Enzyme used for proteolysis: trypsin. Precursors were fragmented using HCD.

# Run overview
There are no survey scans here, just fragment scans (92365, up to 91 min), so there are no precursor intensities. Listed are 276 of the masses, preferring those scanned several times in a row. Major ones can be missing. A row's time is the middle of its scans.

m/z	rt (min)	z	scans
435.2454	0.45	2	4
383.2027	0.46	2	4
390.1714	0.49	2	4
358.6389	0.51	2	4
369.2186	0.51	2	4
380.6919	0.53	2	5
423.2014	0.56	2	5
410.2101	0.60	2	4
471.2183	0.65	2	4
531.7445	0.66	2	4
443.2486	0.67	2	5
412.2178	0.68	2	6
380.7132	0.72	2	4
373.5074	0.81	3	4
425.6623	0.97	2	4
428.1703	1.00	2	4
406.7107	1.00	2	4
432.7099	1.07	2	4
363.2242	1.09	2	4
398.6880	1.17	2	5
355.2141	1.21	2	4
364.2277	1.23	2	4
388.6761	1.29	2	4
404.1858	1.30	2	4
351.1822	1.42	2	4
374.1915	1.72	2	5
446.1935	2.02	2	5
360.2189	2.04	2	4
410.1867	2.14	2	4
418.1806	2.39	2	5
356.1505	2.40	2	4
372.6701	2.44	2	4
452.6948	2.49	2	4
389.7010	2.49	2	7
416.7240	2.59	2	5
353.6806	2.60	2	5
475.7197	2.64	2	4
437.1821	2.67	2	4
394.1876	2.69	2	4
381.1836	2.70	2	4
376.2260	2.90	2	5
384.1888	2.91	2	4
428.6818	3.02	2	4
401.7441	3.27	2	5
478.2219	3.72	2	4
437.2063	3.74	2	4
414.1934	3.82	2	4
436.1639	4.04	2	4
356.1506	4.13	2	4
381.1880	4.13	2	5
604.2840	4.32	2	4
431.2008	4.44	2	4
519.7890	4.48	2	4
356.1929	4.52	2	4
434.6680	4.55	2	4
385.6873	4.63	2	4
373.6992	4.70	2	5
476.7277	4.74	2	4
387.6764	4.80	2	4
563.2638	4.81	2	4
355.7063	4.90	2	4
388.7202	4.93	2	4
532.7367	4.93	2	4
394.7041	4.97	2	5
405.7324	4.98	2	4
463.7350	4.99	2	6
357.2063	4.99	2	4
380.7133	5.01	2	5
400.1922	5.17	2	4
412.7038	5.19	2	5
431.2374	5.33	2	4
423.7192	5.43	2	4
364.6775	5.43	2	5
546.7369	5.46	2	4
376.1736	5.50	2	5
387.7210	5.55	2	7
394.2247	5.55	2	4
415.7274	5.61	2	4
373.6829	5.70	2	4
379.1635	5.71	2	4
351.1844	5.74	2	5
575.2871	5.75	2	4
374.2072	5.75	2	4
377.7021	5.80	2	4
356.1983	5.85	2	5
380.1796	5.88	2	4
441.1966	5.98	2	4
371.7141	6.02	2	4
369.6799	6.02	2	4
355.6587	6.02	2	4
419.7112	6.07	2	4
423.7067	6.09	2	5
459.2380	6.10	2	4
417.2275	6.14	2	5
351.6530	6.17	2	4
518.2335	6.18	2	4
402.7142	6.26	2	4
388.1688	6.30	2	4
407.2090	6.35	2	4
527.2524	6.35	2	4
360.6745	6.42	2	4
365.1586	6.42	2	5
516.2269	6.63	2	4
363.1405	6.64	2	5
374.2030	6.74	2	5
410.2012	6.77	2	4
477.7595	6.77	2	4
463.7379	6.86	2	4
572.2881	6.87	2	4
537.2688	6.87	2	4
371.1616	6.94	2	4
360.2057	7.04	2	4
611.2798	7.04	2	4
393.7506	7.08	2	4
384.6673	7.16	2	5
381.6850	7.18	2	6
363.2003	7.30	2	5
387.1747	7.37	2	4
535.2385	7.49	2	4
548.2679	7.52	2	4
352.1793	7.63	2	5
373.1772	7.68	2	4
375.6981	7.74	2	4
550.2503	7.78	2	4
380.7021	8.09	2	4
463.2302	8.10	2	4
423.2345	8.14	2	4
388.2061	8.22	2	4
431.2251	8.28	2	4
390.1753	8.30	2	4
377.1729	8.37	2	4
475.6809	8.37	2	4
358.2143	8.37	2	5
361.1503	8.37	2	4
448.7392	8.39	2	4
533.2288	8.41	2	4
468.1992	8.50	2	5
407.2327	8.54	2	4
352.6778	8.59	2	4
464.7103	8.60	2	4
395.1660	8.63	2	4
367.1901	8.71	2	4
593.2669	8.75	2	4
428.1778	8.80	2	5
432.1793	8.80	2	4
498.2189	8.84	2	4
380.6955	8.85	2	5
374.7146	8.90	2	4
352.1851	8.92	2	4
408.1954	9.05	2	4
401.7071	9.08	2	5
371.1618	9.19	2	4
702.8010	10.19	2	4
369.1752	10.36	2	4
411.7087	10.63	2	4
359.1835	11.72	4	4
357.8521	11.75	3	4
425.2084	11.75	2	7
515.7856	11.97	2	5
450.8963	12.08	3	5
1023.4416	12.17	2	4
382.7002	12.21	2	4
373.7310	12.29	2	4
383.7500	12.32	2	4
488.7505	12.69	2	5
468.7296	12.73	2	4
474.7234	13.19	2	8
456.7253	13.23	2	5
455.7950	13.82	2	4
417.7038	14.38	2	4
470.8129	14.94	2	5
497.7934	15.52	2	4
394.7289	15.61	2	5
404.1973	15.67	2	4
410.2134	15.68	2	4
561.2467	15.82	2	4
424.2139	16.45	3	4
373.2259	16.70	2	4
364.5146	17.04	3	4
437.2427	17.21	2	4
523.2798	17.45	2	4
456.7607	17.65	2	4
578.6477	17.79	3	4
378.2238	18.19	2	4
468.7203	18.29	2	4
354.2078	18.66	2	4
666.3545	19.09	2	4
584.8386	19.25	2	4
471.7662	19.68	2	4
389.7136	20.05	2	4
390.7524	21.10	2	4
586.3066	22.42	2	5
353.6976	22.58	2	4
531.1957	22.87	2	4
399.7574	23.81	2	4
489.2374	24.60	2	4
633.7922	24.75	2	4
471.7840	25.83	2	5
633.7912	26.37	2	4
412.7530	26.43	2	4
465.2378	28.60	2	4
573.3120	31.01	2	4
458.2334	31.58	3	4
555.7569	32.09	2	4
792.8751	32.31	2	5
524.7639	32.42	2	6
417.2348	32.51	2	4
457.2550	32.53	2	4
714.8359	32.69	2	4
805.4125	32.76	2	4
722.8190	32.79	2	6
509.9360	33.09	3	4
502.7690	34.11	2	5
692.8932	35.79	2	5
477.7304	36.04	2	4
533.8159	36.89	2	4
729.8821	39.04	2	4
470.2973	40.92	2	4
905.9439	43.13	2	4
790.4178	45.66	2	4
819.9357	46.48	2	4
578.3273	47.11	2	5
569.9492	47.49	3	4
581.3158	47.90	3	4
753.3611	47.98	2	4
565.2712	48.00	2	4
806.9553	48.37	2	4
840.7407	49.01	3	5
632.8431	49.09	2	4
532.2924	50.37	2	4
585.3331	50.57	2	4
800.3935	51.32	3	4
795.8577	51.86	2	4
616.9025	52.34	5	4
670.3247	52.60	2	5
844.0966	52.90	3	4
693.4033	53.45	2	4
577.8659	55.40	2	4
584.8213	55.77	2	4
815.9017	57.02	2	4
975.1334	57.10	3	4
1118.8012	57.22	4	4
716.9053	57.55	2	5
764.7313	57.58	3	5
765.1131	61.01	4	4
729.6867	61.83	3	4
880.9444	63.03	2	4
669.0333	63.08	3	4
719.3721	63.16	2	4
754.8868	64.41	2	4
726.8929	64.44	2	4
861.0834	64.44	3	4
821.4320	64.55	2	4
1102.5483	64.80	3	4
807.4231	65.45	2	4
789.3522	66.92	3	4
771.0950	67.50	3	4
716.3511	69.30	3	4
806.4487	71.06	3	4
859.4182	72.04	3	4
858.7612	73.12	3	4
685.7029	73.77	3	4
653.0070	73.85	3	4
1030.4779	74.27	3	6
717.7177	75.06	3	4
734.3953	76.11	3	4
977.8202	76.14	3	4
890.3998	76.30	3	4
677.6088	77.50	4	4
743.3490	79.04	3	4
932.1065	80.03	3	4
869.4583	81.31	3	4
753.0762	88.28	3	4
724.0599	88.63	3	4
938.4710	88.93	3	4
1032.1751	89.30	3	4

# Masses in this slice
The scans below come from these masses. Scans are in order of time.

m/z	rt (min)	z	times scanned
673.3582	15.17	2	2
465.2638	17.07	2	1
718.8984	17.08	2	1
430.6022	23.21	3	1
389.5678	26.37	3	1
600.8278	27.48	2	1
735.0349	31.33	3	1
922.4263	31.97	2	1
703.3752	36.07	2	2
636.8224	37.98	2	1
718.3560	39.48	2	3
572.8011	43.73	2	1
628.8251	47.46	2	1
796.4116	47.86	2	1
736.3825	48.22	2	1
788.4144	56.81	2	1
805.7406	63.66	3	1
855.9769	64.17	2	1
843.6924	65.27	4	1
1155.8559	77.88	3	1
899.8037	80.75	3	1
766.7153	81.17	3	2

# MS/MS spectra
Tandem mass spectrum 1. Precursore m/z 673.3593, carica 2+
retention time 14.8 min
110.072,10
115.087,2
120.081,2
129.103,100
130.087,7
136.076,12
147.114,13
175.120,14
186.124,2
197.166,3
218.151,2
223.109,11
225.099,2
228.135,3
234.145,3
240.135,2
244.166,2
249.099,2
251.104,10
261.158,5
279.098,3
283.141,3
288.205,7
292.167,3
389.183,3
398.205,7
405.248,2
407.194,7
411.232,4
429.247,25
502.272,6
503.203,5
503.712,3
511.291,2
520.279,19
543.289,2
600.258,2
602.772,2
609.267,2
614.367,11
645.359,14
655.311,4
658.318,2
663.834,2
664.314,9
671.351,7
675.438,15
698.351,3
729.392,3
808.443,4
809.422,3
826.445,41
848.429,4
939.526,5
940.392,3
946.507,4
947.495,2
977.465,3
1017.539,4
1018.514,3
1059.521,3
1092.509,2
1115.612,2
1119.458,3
Fragment ions: 147.11 y(1), 261.16 y(2), 429.25 y(4), 614.37 y(6), 729.39 y(7), 826.45 y(8), 939.53 y(9), 279.10 b(2), 407.19 b(3), 520.28 b(4), 543.29 b(10)++, 129.10 y(1)-H2O, 130.09 y(1)-NH3, 808.44 y(8)-H2O, 809.42 y(8)-NH3, 389.18 b(3)-H2O, 502.27 b(4)-H2O, 251.10 a(2), 283.14 int(PAN), 398.21 int(PDGK), 405.25 int(YKI), 136.08 imm Y
Possible identities: {"DYKIPDGKPANK": "secure, 99%"}

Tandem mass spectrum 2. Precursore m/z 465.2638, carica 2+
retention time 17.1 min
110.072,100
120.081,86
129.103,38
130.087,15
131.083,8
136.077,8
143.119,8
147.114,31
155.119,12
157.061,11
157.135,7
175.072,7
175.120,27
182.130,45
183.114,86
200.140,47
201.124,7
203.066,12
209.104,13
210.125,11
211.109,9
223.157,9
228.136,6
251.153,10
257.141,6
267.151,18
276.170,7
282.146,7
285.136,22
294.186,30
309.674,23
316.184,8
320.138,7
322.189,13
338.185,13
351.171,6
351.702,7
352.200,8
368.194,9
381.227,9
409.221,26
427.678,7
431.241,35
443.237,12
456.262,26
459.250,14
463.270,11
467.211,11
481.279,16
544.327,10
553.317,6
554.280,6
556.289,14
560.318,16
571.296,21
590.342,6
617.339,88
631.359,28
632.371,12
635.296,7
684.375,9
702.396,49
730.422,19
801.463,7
Fragment ions: 147.11 y(1), 294.19 y(2), 431.24 y(3), 544.33 y(4), 631.36 y(5), 316.18 y(5)++, 702.40 y(6), 351.70 y(6)++, 801.46 y(7), 228.14 b(2), 129.10 y(1)-H2O, 130.09 y(1)-NH3, 276.17 y(2)-H2O, 210.13 b(2)-H2O, 211.11 b(2)-NH3, 282.15 b(3)-NH3, 368.19 b(4)-H2O, 481.28 b(5)-H2O, 309.67 b(6)-H2O++, 200.14 a(2), 456.26 prec-H2O++, 183.11 int(SI-H2O), 201.12 int(SI), 223.16 int(IH-CO), 251.15 int(IH), 257.14 int(HF-CO), 285.14 int(HF), 338.19 int(SIH), 409.22 int(ASIH), 110.07 imm H, 120.08 imm F
Possible identities: {"QVASIHFK": "secure, 99%"}

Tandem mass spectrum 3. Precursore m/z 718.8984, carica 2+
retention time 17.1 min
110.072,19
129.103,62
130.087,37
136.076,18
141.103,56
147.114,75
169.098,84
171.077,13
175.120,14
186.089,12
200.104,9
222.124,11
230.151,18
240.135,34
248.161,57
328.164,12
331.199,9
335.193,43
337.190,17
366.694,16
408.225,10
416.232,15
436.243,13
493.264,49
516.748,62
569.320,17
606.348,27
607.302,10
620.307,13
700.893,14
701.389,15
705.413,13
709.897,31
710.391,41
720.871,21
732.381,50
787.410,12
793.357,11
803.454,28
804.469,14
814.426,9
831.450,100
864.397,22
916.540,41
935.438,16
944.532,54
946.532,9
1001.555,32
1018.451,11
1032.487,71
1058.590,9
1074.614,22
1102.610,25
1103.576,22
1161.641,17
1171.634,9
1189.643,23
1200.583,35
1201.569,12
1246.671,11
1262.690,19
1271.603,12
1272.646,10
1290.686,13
Fragment ions: 147.11 y(1), 248.16 y(2), 335.19 y(3), 436.24 y(4), 493.26 y(5), 606.35 y(6), 705.41 y(7), 569.32 b(5), 732.38 b(6), 366.69 b(6)++, 831.45 b(7), 416.23 b(7)++, 944.53 b(8), 1001.56 b(9), 1102.61 b(10), 1189.64 b(11), 1290.69 b(12), 129.10 y(1)-H2O, 130.09 y(1)-NH3, 230.15 y(2)-H2O, 1262.69 y(12)-H2O, 814.43 b(7)-NH3, 1171.63 b(11)-H2O, 803.45 a(7), 916.54 a(8), 1074.61 a(10), 1161.64 a(11), 709.90 prec-H2O++, 710.39 prec-NH3++, 200.10 int(QA), 136.08 imm Y
Possible identities: {"RVNQAYVIGTSTK": "secure, 99%"}

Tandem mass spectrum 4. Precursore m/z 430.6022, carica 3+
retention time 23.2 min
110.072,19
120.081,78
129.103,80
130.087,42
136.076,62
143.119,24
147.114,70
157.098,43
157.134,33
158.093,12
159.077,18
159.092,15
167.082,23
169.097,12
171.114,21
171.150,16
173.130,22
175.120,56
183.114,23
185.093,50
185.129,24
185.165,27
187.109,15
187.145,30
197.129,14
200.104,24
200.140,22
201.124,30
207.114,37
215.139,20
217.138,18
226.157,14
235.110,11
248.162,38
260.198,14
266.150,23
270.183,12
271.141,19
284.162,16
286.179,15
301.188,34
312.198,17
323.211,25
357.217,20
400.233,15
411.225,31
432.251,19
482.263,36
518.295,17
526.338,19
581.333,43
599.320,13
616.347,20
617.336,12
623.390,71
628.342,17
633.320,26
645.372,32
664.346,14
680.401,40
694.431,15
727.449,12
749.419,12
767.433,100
Fragment ions: 147.11 y(1), 301.19 y(3), 526.34 y(5), 623.39 y(6), 312.20 y(6)++, 694.43 y(7), 185.13 b(2), 129.10 y(1)-H2O, 130.09 y(1)-NH3, 187.11 y(2)-NH3, 284.16 y(3)-NH3, 157.13 a(2)
Possible identities: {"IAQAVLAPPKPGK": "secure, 99%"}

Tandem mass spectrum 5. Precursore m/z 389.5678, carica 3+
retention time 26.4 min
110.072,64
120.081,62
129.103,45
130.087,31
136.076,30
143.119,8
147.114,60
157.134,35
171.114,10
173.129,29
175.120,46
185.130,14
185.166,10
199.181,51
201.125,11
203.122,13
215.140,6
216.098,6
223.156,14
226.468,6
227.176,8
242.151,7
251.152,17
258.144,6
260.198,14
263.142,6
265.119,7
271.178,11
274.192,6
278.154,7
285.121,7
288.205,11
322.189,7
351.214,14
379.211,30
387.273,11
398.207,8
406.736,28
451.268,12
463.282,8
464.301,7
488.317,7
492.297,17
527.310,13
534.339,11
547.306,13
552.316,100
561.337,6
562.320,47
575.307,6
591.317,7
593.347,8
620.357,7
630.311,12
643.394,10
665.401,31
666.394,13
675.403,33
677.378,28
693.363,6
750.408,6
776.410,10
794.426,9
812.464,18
Fragment ions: 147.11 y(1), 260.20 y(2), 562.32 y(6), 675.40 y(7), 812.46 y(8), 406.74 y(8)++, 463.28 y(9)++, 527.31 y(11)++, 171.11 b(2), 242.15 b(3), 492.30 b(5), 129.10 y(1)-H2O, 130.09 y(1)-NH3, 201.13 y(4)-NH3++, 143.12 a(2), 464.30 a(5), 216.10 int(GGT), 258.14 int(ISG), 322.19 int(ALH), 379.21 int(GALH), 451.27 int(LHIS), 110.07 imm H
Possible identities: {"LGALHISGGTIK": "secure, 99%"}

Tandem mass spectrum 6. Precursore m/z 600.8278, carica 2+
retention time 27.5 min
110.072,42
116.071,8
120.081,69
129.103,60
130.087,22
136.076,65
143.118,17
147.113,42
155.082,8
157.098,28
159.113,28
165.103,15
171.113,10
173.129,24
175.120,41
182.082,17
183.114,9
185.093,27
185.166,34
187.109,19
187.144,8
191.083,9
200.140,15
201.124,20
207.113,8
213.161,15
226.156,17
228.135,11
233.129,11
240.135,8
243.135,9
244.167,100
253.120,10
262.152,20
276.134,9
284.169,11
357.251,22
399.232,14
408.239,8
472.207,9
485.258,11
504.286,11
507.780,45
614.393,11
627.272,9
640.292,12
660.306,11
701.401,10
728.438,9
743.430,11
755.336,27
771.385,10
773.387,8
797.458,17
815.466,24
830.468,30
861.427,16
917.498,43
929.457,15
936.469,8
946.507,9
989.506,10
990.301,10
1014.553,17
Fragment ions: 147.11 y(1), 244.17 y(2), 357.25 y(3), 614.39 y(6), 743.43 y(7), 830.47 y(8), 917.50 y(9), 1014.55 y(10), 507.78 y(10)++, 187.11 b(2), 129.10 y(1)-H2O, 130.09 y(1)-NH3, 226.16 y(2)-H2O, 640.29 b(7)-H2O, 159.11 a(2), 472.21 int(PSSEA)
Possible identities: {"VSPSSEASVLPK": "secure, 99%"}

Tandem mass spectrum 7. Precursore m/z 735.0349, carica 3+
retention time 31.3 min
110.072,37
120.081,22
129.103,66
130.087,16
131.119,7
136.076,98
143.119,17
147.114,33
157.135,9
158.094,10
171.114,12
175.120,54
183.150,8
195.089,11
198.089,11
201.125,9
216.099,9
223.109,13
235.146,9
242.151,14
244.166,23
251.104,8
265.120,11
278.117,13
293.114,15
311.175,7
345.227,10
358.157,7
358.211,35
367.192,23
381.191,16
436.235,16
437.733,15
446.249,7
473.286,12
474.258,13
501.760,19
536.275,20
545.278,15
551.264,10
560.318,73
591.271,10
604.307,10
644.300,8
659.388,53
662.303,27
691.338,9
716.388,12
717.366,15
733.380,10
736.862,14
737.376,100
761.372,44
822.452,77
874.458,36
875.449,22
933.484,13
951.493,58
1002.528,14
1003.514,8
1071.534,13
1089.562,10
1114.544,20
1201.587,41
Fragment ions: 175.12 y(1), 345.23 y(3), 473.29 y(4), 560.32 y(5), 659.39 y(6), 822.45 y(7), 951.49 y(8), 1201.59 y(10), 875.45 y(15)++, 216.10 b(3), 591.27 b(6), 662.30 b(7), 761.37 b(8), 381.19 b(8)++, 874.46 b(9), 437.73 b(9)++, 1002.53 b(10), 501.76 b(10)++, 1089.56 b(11), 545.28 b(11)++, 691.34 b(13)++, 158.09 y(1)-NH3, 933.48 y(8)-H2O, 198.09 b(3)-H2O, 644.30 b(7)-H2O, 1071.53 b(11)-H2O, 536.28 b(11)-H2O++, 733.38 a(8), 143.12 int(AV-CO), 171.11 int(AV), 223.11 int(SY-CO), 242.15 int(LQ), 251.10 int(SY), 265.12 int(YE-CO), 293.11 int(YE), 110.07 imm H, 136.08 imm Y
Possible identities: {"GTGTHHAVLQSYEYVSQGLR": "secure, 99%"}

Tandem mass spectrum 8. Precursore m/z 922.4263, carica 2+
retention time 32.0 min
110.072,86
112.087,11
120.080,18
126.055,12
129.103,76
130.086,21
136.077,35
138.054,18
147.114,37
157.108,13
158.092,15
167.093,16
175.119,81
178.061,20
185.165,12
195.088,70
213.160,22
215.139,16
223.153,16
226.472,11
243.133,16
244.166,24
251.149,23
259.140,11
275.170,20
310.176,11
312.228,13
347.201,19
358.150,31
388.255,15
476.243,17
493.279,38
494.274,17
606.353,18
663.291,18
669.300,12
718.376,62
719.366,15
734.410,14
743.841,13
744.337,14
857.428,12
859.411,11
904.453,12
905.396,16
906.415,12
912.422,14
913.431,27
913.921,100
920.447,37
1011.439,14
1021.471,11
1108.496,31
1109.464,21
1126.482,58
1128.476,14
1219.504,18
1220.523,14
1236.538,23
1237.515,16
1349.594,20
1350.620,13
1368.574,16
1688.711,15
Fragment ions: 175.12 y(1), 347.20 y(3), 476.24 y(4), 718.38 y(6), 669.30 b(5), 1011.44 b(8), 1126.48 b(9), 157.11 y(1)-H2O, 158.09 y(1)-NH3, 259.14 y(2)-NH3, 1109.46 b(9)-NH3, 1350.62 b(11)-H2O, 913.43 prec-H2O++, 913.92 prec-NH3++, 112.09 imm R-NH3, 136.08 imm Y
Possible identities: {"RYYGENVEDIEEATR": "probable, 90%"}

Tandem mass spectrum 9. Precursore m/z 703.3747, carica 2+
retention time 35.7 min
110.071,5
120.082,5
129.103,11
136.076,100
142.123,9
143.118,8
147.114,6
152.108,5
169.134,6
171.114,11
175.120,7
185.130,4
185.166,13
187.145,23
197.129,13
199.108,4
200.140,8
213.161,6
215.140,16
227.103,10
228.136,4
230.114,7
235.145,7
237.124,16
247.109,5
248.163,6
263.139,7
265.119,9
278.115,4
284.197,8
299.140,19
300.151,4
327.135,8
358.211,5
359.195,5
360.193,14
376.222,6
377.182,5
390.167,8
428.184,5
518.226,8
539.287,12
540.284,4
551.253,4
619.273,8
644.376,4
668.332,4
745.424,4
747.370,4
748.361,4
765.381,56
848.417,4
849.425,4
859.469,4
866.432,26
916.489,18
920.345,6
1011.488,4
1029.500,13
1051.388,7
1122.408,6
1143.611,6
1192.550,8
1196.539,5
Fragment ions: 175.12 y(1), 644.38 y(6), 745.42 y(7), 859.47 y(8), 916.49 y(9), 1143.61 y(11), 263.14 b(2), 377.18 b(3), 235.15 a(2), 136.08 imm Y
Possible identities: {"VYNLGNTSPVSVR": "secure, 99%"}
Probably mixed in: LTYYTPEYQTK (2+, m/z 703.85): 147.11 y(1), 215.14 b(2), 248.16 y(2), 376.22 y(3), 539.29 y(4), 668.33 y(5), 765.38 y(6), 866.43 y(7), 1029.50 y(8), 1192.55 y(9)

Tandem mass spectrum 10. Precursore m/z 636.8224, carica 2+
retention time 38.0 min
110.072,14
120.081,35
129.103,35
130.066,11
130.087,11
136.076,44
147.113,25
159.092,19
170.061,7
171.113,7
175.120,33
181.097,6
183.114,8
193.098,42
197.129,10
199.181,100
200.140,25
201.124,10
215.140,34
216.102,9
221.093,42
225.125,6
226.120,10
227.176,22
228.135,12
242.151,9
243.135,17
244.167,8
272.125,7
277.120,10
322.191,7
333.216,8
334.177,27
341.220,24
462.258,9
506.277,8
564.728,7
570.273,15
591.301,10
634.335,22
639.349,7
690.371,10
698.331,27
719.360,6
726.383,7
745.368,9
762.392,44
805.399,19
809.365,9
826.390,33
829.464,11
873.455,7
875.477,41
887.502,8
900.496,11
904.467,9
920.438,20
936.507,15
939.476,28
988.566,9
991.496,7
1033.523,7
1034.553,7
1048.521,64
Fragment ions: 175.12 y(1), 322.19 y(2), 570.27 y(4), 698.33 y(5), 826.39 y(6), 939.48 y(7), 221.09 b(2), 334.18 b(3), 506.28 y(4)-CH4SO, 634.34 y(5)-CH4SO, 762.39 y(6)-CH4SO, 809.37 y(6)-NH3, 875.48 y(7)-CH4SO, 988.57 y(8)-CH4SO, 1034.55 y(8)-H2O, 193.10 a(2), 120.08 imm F, 136.08 imm Y
Possible identities: {"GYILQQTM(ox)FR": "secure, 99%"}

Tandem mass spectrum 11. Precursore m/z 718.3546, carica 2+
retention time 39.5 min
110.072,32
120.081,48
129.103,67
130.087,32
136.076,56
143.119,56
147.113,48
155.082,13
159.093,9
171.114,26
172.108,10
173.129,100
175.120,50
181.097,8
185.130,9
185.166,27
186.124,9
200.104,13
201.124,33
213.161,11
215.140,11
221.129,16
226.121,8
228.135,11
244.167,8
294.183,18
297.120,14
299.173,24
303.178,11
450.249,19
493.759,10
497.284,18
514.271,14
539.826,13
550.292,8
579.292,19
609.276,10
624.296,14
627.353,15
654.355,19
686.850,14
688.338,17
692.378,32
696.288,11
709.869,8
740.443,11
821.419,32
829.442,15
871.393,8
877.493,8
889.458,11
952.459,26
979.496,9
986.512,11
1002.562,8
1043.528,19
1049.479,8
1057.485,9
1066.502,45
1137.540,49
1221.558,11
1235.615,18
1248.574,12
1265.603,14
Fragment ions: 175.12 y(1), 303.18 y(2), 450.25 y(3), 579.29 y(4), 692.38 y(5), 821.42 y(6), 952.46 y(7), 1066.50 y(8), 1137.54 y(9), 1265.60 y(10), 171.11 b(2), 299.17 b(3), 1049.48 y(8)-NH3, 1248.57 y(10)-NH3, 624.30 y(10)-H2O++, 143.12 a(2), 120.08 imm F
Possible identities: {"AVQANMELEFQR": "secure, 99%"}

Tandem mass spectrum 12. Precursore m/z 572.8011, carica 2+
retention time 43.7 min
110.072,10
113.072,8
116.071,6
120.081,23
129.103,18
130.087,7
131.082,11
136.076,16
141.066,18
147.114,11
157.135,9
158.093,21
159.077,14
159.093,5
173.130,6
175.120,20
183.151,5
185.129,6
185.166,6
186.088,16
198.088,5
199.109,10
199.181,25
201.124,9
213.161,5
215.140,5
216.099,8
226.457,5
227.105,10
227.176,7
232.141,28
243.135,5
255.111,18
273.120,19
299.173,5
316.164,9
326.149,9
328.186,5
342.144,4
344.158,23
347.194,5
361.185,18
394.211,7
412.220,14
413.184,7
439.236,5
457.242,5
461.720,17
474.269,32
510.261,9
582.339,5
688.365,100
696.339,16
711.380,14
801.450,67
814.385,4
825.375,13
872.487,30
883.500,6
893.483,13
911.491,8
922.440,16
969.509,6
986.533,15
Fragment ions: 175.12 y(1), 232.14 y(2), 361.19 y(3), 474.27 y(4), 688.37 y(6), 801.45 y(7), 872.49 y(8), 986.53 y(9), 159.08 b(2), 273.12 b(3), 344.16 b(4), 457.24 b(5), 158.09 y(1)-NH3, 969.51 y(9)-NH3, 141.07 b(2)-H2O, 255.11 b(3)-H2O, 326.15 b(4)-H2O, 439.24 b(5)-H2O, 131.08 a(2), 316.16 a(4), 157.14 int(AL-CO), 185.13 int(AL), 185.17 int(VL-CO), 186.09 int(NA), 198.09 int(TN-H2O), 213.16 int(VL), 215.14 int(LE-CO), 216.10 int(TN), 243.14 int(LE), 299.17 int(NAL), 328.19 int(LDV)
Possible identities: {"GTNALDVLEGR": "probable, 95%"}

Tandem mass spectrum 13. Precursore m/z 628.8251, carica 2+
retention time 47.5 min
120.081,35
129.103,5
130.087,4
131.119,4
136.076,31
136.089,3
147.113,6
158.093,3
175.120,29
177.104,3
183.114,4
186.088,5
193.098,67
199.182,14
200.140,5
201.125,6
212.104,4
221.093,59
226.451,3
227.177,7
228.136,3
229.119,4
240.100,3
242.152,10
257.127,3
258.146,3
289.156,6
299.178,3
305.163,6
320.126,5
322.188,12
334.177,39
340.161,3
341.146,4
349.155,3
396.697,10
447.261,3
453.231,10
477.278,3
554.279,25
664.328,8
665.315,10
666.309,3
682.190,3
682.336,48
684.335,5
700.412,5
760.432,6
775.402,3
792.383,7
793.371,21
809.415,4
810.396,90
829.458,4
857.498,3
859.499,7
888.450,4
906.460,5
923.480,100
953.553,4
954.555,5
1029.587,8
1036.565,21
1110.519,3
Against scan 10, the neutral mass is about 15.99 Da lighter. The peaks in common include scan 10's b(2), b(3), y(1) and y(2). Moved by the same mass: scan 10's y(4) to 554.28, y(5) to 682.34, y(6) to 810.40, y(7) to 923.48.
Fragment ions: 175.12 y(1), 322.19 y(2), 453.23 y(3), 554.28 y(4), 682.34 y(5), 810.40 y(6), 923.48 y(7), 1036.57 y(8), 221.09 b(2), 334.18 b(3), 447.26 b(4), 158.09 y(1)-NH3, 305.16 y(2)-NH3, 664.33 y(5)-H2O, 665.32 y(5)-NH3, 792.38 y(6)-H2O, 793.37 y(6)-NH3, 396.70 y(6)-H2O++, 906.46 y(7)-NH3, 193.10 a(2), 199.18 int(IL-CO), 227.18 int(IL), 242.15 int(LQ), 257.13 int(QQ), 120.08 imm F, 136.08 imm Y
Possible identities: {"GYILQQTMFR": "secure, 99%"}

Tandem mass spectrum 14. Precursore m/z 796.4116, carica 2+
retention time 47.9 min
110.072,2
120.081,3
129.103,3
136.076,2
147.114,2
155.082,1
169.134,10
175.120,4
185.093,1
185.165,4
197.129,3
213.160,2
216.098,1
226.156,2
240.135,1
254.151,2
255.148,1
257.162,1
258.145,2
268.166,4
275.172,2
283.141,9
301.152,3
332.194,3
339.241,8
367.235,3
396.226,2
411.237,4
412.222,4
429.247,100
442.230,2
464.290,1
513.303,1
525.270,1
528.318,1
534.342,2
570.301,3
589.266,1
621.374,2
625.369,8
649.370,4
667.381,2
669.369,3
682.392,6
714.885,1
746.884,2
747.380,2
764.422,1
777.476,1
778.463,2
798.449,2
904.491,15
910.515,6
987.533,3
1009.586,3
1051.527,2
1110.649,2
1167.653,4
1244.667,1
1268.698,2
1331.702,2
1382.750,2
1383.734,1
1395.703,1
Fragment ions: 175.12 y(1), 534.34 y(4), 649.37 y(5), 904.49 y(8), 1051.53 y(9), 1395.70 y(13), 746.88 y(14)++, 197.13 b(2), 987.53 y(9)-CH4SO, 1244.67 y(12)-CH4SO, 1331.70 y(13)-CH4SO, 714.89 y(14)-CH4SO++, 169.13 a(2), 120.08 imm F, 747.38 y(14)++ iso1
Possible identities: {"VPSSGLM(ox)PASDVFIR": "secure, 99%"}

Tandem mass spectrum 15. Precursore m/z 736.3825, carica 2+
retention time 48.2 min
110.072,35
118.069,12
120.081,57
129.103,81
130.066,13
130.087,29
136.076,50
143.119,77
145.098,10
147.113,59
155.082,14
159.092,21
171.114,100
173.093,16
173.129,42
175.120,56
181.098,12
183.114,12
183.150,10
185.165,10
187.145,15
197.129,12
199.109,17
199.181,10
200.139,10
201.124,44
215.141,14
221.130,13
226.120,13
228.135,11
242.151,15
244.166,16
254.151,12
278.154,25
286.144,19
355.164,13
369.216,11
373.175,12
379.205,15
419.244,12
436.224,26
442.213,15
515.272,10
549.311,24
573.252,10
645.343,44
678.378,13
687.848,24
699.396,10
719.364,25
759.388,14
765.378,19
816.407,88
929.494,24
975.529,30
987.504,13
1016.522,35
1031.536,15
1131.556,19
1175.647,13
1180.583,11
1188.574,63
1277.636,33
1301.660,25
Fragment ions: 175.12 y(1), 419.24 y(3), 645.34 y(5), 759.39 y(6), 816.41 y(7), 929.49 y(8), 1016.52 y(9), 1131.56 y(10), 1188.57 y(11), 1301.66 y(12), 171.11 b(2), 143.12 a(2), 373.18 int(LGDS)
Possible identities: {"AVLGDSIGNPELMR": "secure, 99%"}

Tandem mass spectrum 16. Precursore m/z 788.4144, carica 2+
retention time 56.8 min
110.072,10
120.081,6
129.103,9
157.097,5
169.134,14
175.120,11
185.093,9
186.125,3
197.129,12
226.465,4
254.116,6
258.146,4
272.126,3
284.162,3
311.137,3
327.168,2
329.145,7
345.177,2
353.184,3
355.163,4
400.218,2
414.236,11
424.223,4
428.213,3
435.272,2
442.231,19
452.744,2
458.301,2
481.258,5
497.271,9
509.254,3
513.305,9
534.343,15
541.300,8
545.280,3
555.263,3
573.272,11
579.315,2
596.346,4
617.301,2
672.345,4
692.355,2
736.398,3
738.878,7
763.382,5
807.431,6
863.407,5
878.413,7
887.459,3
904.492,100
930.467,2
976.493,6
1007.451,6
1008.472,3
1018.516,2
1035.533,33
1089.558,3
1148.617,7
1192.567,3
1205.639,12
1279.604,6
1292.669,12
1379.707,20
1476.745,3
Relative to scan 14, the neutral mass is about 15.99 Da lighter. Recurring here: scan 14's b(2), y(1), y(4) and y(8). Moved by the same mass, divided by the ion's charge: that scan's y(9) to 1035.53, y(13) to 1379.71, y(14)++ to 738.88.
Fragment ions: 175.12 y(1), 435.27 y(3), 534.34 y(4), 736.40 y(6), 807.43 y(7), 904.49 y(8), 452.74 y(8)++, 1035.53 y(9), 1148.62 y(10), 1205.64 y(11), 1292.67 y(12), 1379.71 y(13), 1476.75 y(14), 738.88 y(14)++, 197.13 b(2), 284.16 b(3), 428.21 b(5), 541.30 b(6), 672.35 b(7), 887.46 y(8)-NH3, 1018.52 y(9)-NH3, 353.18 b(4)-H2O, 169.13 a(2), 400.22 a(5), 513.31 a(6), 157.10 int(PS-CO), 185.09 int(PS), 254.12 int(PSS-H2O), 258.15 int(SGL), 272.13 int(PSS), 329.15 int(PSSG), 345.18 int(SSGL), 442.23 int(PSSGL), 573.27 int(PSSGLM), 120.08 imm F
Possible identities: {"VPSSGLMPASDVFIR": "secure, 99%"}

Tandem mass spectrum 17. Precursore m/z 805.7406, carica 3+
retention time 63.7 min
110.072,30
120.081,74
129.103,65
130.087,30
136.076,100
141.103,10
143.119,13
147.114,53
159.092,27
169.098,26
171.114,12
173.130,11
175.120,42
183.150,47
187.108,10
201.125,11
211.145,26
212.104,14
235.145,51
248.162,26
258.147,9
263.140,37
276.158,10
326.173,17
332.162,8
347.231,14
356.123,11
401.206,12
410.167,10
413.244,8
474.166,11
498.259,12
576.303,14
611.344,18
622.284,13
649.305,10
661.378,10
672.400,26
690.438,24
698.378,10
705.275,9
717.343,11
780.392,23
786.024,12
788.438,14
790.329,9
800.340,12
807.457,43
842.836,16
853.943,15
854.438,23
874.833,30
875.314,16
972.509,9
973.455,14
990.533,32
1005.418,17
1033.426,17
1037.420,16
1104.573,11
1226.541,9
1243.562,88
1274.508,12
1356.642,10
Fragment ions: 175.12 y(1), 790.33 y(6), 1033.43 y(8), 1243.56 y(10), 622.28 y(10)++, 1356.64 y(11), 263.14 b(2), 1226.54 y(10)-NH3, 235.15 a(2), 401.21 int(ITGE), 413.24 int(GELI), 498.26 int(PITGE), 611.34 int(PITGEL), 110.07 imm H, 136.08 imm Y
Possible identities: {"YVVSPITGELIPINEMSEHMR": "probable, 90%"}

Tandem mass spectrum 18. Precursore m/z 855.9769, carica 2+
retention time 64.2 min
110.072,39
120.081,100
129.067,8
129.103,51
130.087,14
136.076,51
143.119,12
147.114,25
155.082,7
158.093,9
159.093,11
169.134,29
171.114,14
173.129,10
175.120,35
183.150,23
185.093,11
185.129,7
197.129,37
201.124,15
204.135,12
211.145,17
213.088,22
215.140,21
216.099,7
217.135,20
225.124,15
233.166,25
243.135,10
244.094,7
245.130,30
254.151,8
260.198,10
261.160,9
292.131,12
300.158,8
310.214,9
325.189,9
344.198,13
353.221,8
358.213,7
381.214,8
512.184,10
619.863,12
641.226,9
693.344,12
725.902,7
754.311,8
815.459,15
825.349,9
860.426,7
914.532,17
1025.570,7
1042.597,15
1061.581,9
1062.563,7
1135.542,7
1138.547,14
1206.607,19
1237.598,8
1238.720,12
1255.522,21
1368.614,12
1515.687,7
Fragment ions: 147.11 y(1), 260.20 y(2), 815.46 y(7), 914.53 y(8), 1042.60 y(9), 1238.72 y(11), 619.86 y(11)++, 725.90 y(13)++, 261.16 b(2), 358.21 b(3), 129.10 y(1)-H2O, 130.09 y(1)-NH3, 1025.57 y(9)-NH3, 233.17 a(2), 325.19 int(PVQ), 120.08 imm F
Possible identities: {"FLPDPVQVQNAIELK": "secure, 99%"}

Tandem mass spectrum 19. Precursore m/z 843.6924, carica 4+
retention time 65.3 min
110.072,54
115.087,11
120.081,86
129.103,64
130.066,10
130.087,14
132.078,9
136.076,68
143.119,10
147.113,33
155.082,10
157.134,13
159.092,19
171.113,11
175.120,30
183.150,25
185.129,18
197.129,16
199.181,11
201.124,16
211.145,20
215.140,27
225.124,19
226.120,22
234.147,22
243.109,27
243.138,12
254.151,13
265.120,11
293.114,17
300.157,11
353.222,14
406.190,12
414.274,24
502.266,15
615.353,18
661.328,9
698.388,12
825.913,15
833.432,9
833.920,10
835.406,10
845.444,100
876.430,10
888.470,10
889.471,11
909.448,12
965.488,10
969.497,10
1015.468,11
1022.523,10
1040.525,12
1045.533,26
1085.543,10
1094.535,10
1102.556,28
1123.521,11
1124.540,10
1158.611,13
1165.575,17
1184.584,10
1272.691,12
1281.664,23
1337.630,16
Fragment ions: 175.12 y(1), 661.33 y(6), 1045.53 y(10), 1158.61 y(11), 825.91 y(15)++, 876.43 y(16)++, 888.47 y(24)+++, 226.12 b(3), 110.07 imm H
Possible identities: {"AGPQLLEPIM(ox)KVEVVTPEEHLGDVIGDLNSR": "probable, 90%"}

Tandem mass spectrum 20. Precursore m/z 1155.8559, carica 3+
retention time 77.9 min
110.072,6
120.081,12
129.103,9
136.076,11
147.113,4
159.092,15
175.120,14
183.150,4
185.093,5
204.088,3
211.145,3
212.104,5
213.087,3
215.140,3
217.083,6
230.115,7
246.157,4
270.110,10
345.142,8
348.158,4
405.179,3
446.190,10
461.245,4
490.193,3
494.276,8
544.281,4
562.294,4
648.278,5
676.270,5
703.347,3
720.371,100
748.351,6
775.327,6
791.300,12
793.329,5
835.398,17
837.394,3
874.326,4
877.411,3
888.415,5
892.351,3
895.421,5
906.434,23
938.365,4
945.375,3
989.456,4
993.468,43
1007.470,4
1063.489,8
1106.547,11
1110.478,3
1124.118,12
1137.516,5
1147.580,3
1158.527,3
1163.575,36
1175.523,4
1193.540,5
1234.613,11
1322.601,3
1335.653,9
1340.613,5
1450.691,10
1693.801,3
Fragment ions: 175.12 y(1), 246.16 y(2), 494.28 y(4), 720.37 y(6), 835.40 y(7), 993.47 y(9), 1106.55 y(10), 1163.58 y(11), 1234.61 y(12), 1335.65 y(13), 1450.69 y(14), 1693.80 y(16), 1063.49 y(20)++, 217.08 b(2), 345.14 b(3), 446.19 b(4), 906.43 b(8), 1007.47 b(9), 1193.54 b(11), 1340.61 b(12), 703.35 y(6)-NH3, 775.33 b(7)-H2O, 888.42 b(8)-H2O, 989.46 b(9)-H2O, 1175.52 b(11)-H2O, 1322.60 b(12)-H2O, 185.09 int(PS), 212.10 int(QT-H2O), 213.09 int(DP), 215.14 int(LT), 230.12 int(QT), 270.11 int(PGD), 348.16 int(PSY), 461.25 int(PSYL), 490.19 int(PGDYG), 562.29 int(PSYLT), 120.08 imm F, 136.08 imm Y, 159.09 imm W
Possible identities: {"SEQTPSYLTGEFPGDYGWDTAGLSADPETFAR": "secure, 99%"}

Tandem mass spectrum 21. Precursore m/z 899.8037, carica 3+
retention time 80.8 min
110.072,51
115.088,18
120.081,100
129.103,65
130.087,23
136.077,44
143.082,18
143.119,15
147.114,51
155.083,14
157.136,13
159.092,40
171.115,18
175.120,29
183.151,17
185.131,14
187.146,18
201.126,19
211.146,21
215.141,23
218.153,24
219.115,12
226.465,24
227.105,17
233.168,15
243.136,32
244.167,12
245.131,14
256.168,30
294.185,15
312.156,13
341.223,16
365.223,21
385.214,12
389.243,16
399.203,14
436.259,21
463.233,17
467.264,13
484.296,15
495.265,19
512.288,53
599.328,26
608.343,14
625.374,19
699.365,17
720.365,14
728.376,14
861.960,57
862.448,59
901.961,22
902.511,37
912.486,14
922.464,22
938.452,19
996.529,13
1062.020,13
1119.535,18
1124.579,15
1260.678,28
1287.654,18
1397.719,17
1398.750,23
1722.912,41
Fragment ions: 147.11 y(1), 218.15 y(2), 365.22 y(3), 436.26 y(4), 599.33 y(5), 1260.68 y(11), 1397.72 y(12), 699.37 y(12)++, 1722.91 y(15), 861.96 y(15)++, 996.53 y(18)++, 143.08 b(2), 256.17 b(3), 385.21 b(4), 129.10 y(1)-H2O, 130.09 y(1)-NH3, 201.13 y(2)-NH3, 115.09 a(2), 143.12 int(GL-CO), 157.14 int(AI-CO), 171.12 int(GL), 185.13 int(AI), 215.14 int(IE-CO), 219.12 int(AF), 243.14 int(IE), 312.16 int(VPD), 463.23 int(PDIH), 495.27 int(IYAF), 110.07 imm H, 120.08 imm F, 136.08 imm Y
Possible identities: {"AAIESSFGLVPDIHSYNALIYAFAK": "secure, 99%"}

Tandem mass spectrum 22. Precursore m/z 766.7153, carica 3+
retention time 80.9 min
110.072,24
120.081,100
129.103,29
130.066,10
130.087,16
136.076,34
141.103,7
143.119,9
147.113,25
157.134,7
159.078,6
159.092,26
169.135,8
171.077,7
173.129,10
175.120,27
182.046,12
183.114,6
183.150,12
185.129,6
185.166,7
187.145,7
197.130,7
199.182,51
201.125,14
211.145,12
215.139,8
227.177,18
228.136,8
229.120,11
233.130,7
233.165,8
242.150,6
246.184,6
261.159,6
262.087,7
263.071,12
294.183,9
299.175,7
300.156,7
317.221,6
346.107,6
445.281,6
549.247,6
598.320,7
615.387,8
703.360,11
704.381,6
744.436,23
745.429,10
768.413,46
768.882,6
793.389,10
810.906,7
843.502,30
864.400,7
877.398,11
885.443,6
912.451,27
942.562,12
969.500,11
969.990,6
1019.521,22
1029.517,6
Fragment ions: 147.11 y(1), 246.18 y(2), 317.22 y(3), 445.28 y(4), 615.39 y(6), 744.44 y(7), 843.50 y(8), 942.56 y(9), 227.18 b(2), 877.40 b(8), 129.10 y(1)-H2O, 130.09 y(1)-NH3, 199.18 a(2), 299.18 int(AVQ), 300.16 int(IAD), 120.08 imm F
Possible identities: {"LIADDSDFFANM(ox)VVEAVQAVK": "secure, 99%"}

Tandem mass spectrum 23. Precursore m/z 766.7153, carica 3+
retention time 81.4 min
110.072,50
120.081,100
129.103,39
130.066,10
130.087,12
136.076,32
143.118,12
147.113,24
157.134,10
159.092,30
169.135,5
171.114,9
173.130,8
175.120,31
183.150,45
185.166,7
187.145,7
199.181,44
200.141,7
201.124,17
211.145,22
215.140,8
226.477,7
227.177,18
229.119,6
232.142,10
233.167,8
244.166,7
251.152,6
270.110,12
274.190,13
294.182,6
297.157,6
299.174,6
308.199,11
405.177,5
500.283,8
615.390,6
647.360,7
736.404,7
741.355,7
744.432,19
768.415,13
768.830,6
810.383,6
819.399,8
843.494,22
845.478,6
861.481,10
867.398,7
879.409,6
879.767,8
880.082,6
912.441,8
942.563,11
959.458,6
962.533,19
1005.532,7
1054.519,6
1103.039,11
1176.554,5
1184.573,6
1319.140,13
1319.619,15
Same precursor as scan 22. Shared peaks include that scan's b(2), y(1), y(6), y(7), y(8) and y(9).
Fragment ions: 147.11 y(1), 615.39 y(6), 308.20 y(6)++, 744.43 y(7), 843.49 y(8), 942.56 y(9), 227.18 b(2), 129.10 y(1)-H2O, 130.09 y(1)-NH3, 199.18 a(2), 299.17 int(AVQ), 120.08 imm F
Possible identities: {"LIADDSDFFANM(ox)VVEAVQAVK": "probable, 90%"}

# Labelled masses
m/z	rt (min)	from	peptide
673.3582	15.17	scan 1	DYKIPDGKPANK
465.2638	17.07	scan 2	QVASIHFK
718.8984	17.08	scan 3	RVNQAYVIGTSTK
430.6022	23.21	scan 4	IAQAVLAPPKPGK
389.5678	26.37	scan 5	LGALHISGGTIK
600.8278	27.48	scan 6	VSPSSEASVLPK
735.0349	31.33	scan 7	GTGTHHAVLQSYEYVSQGLR
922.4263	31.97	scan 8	RYYGENVEDIEEATR
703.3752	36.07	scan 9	VYNLGNTSPVSVR
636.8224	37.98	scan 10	GYILQQTM(ox)FR
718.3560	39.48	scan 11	AVQANMELEFQR
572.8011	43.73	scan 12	GTNALDVLEGR
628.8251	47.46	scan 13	GYILQQTMFR
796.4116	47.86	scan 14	VPSSGLM(ox)PASDVFIR
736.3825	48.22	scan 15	AVLGDSIGNPELMR
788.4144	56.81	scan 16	VPSSGLMPASDVFIR
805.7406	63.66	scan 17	YVVSPITGELIPINEMSEHMR
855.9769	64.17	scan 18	FLPDPVQVQNAIELK
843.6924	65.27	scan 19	AGPQLLEPIM(ox)KVEVVTPEEHLGDVIGDLNSR
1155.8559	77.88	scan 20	SEQTPSYLTGEFPGDYGWDTAGLSADPETFAR
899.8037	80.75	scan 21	AAIESSFGLVPDIHSYNALIYAFAK
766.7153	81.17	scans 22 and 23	LIADDSDFFANM(ox)VVEAVQAVK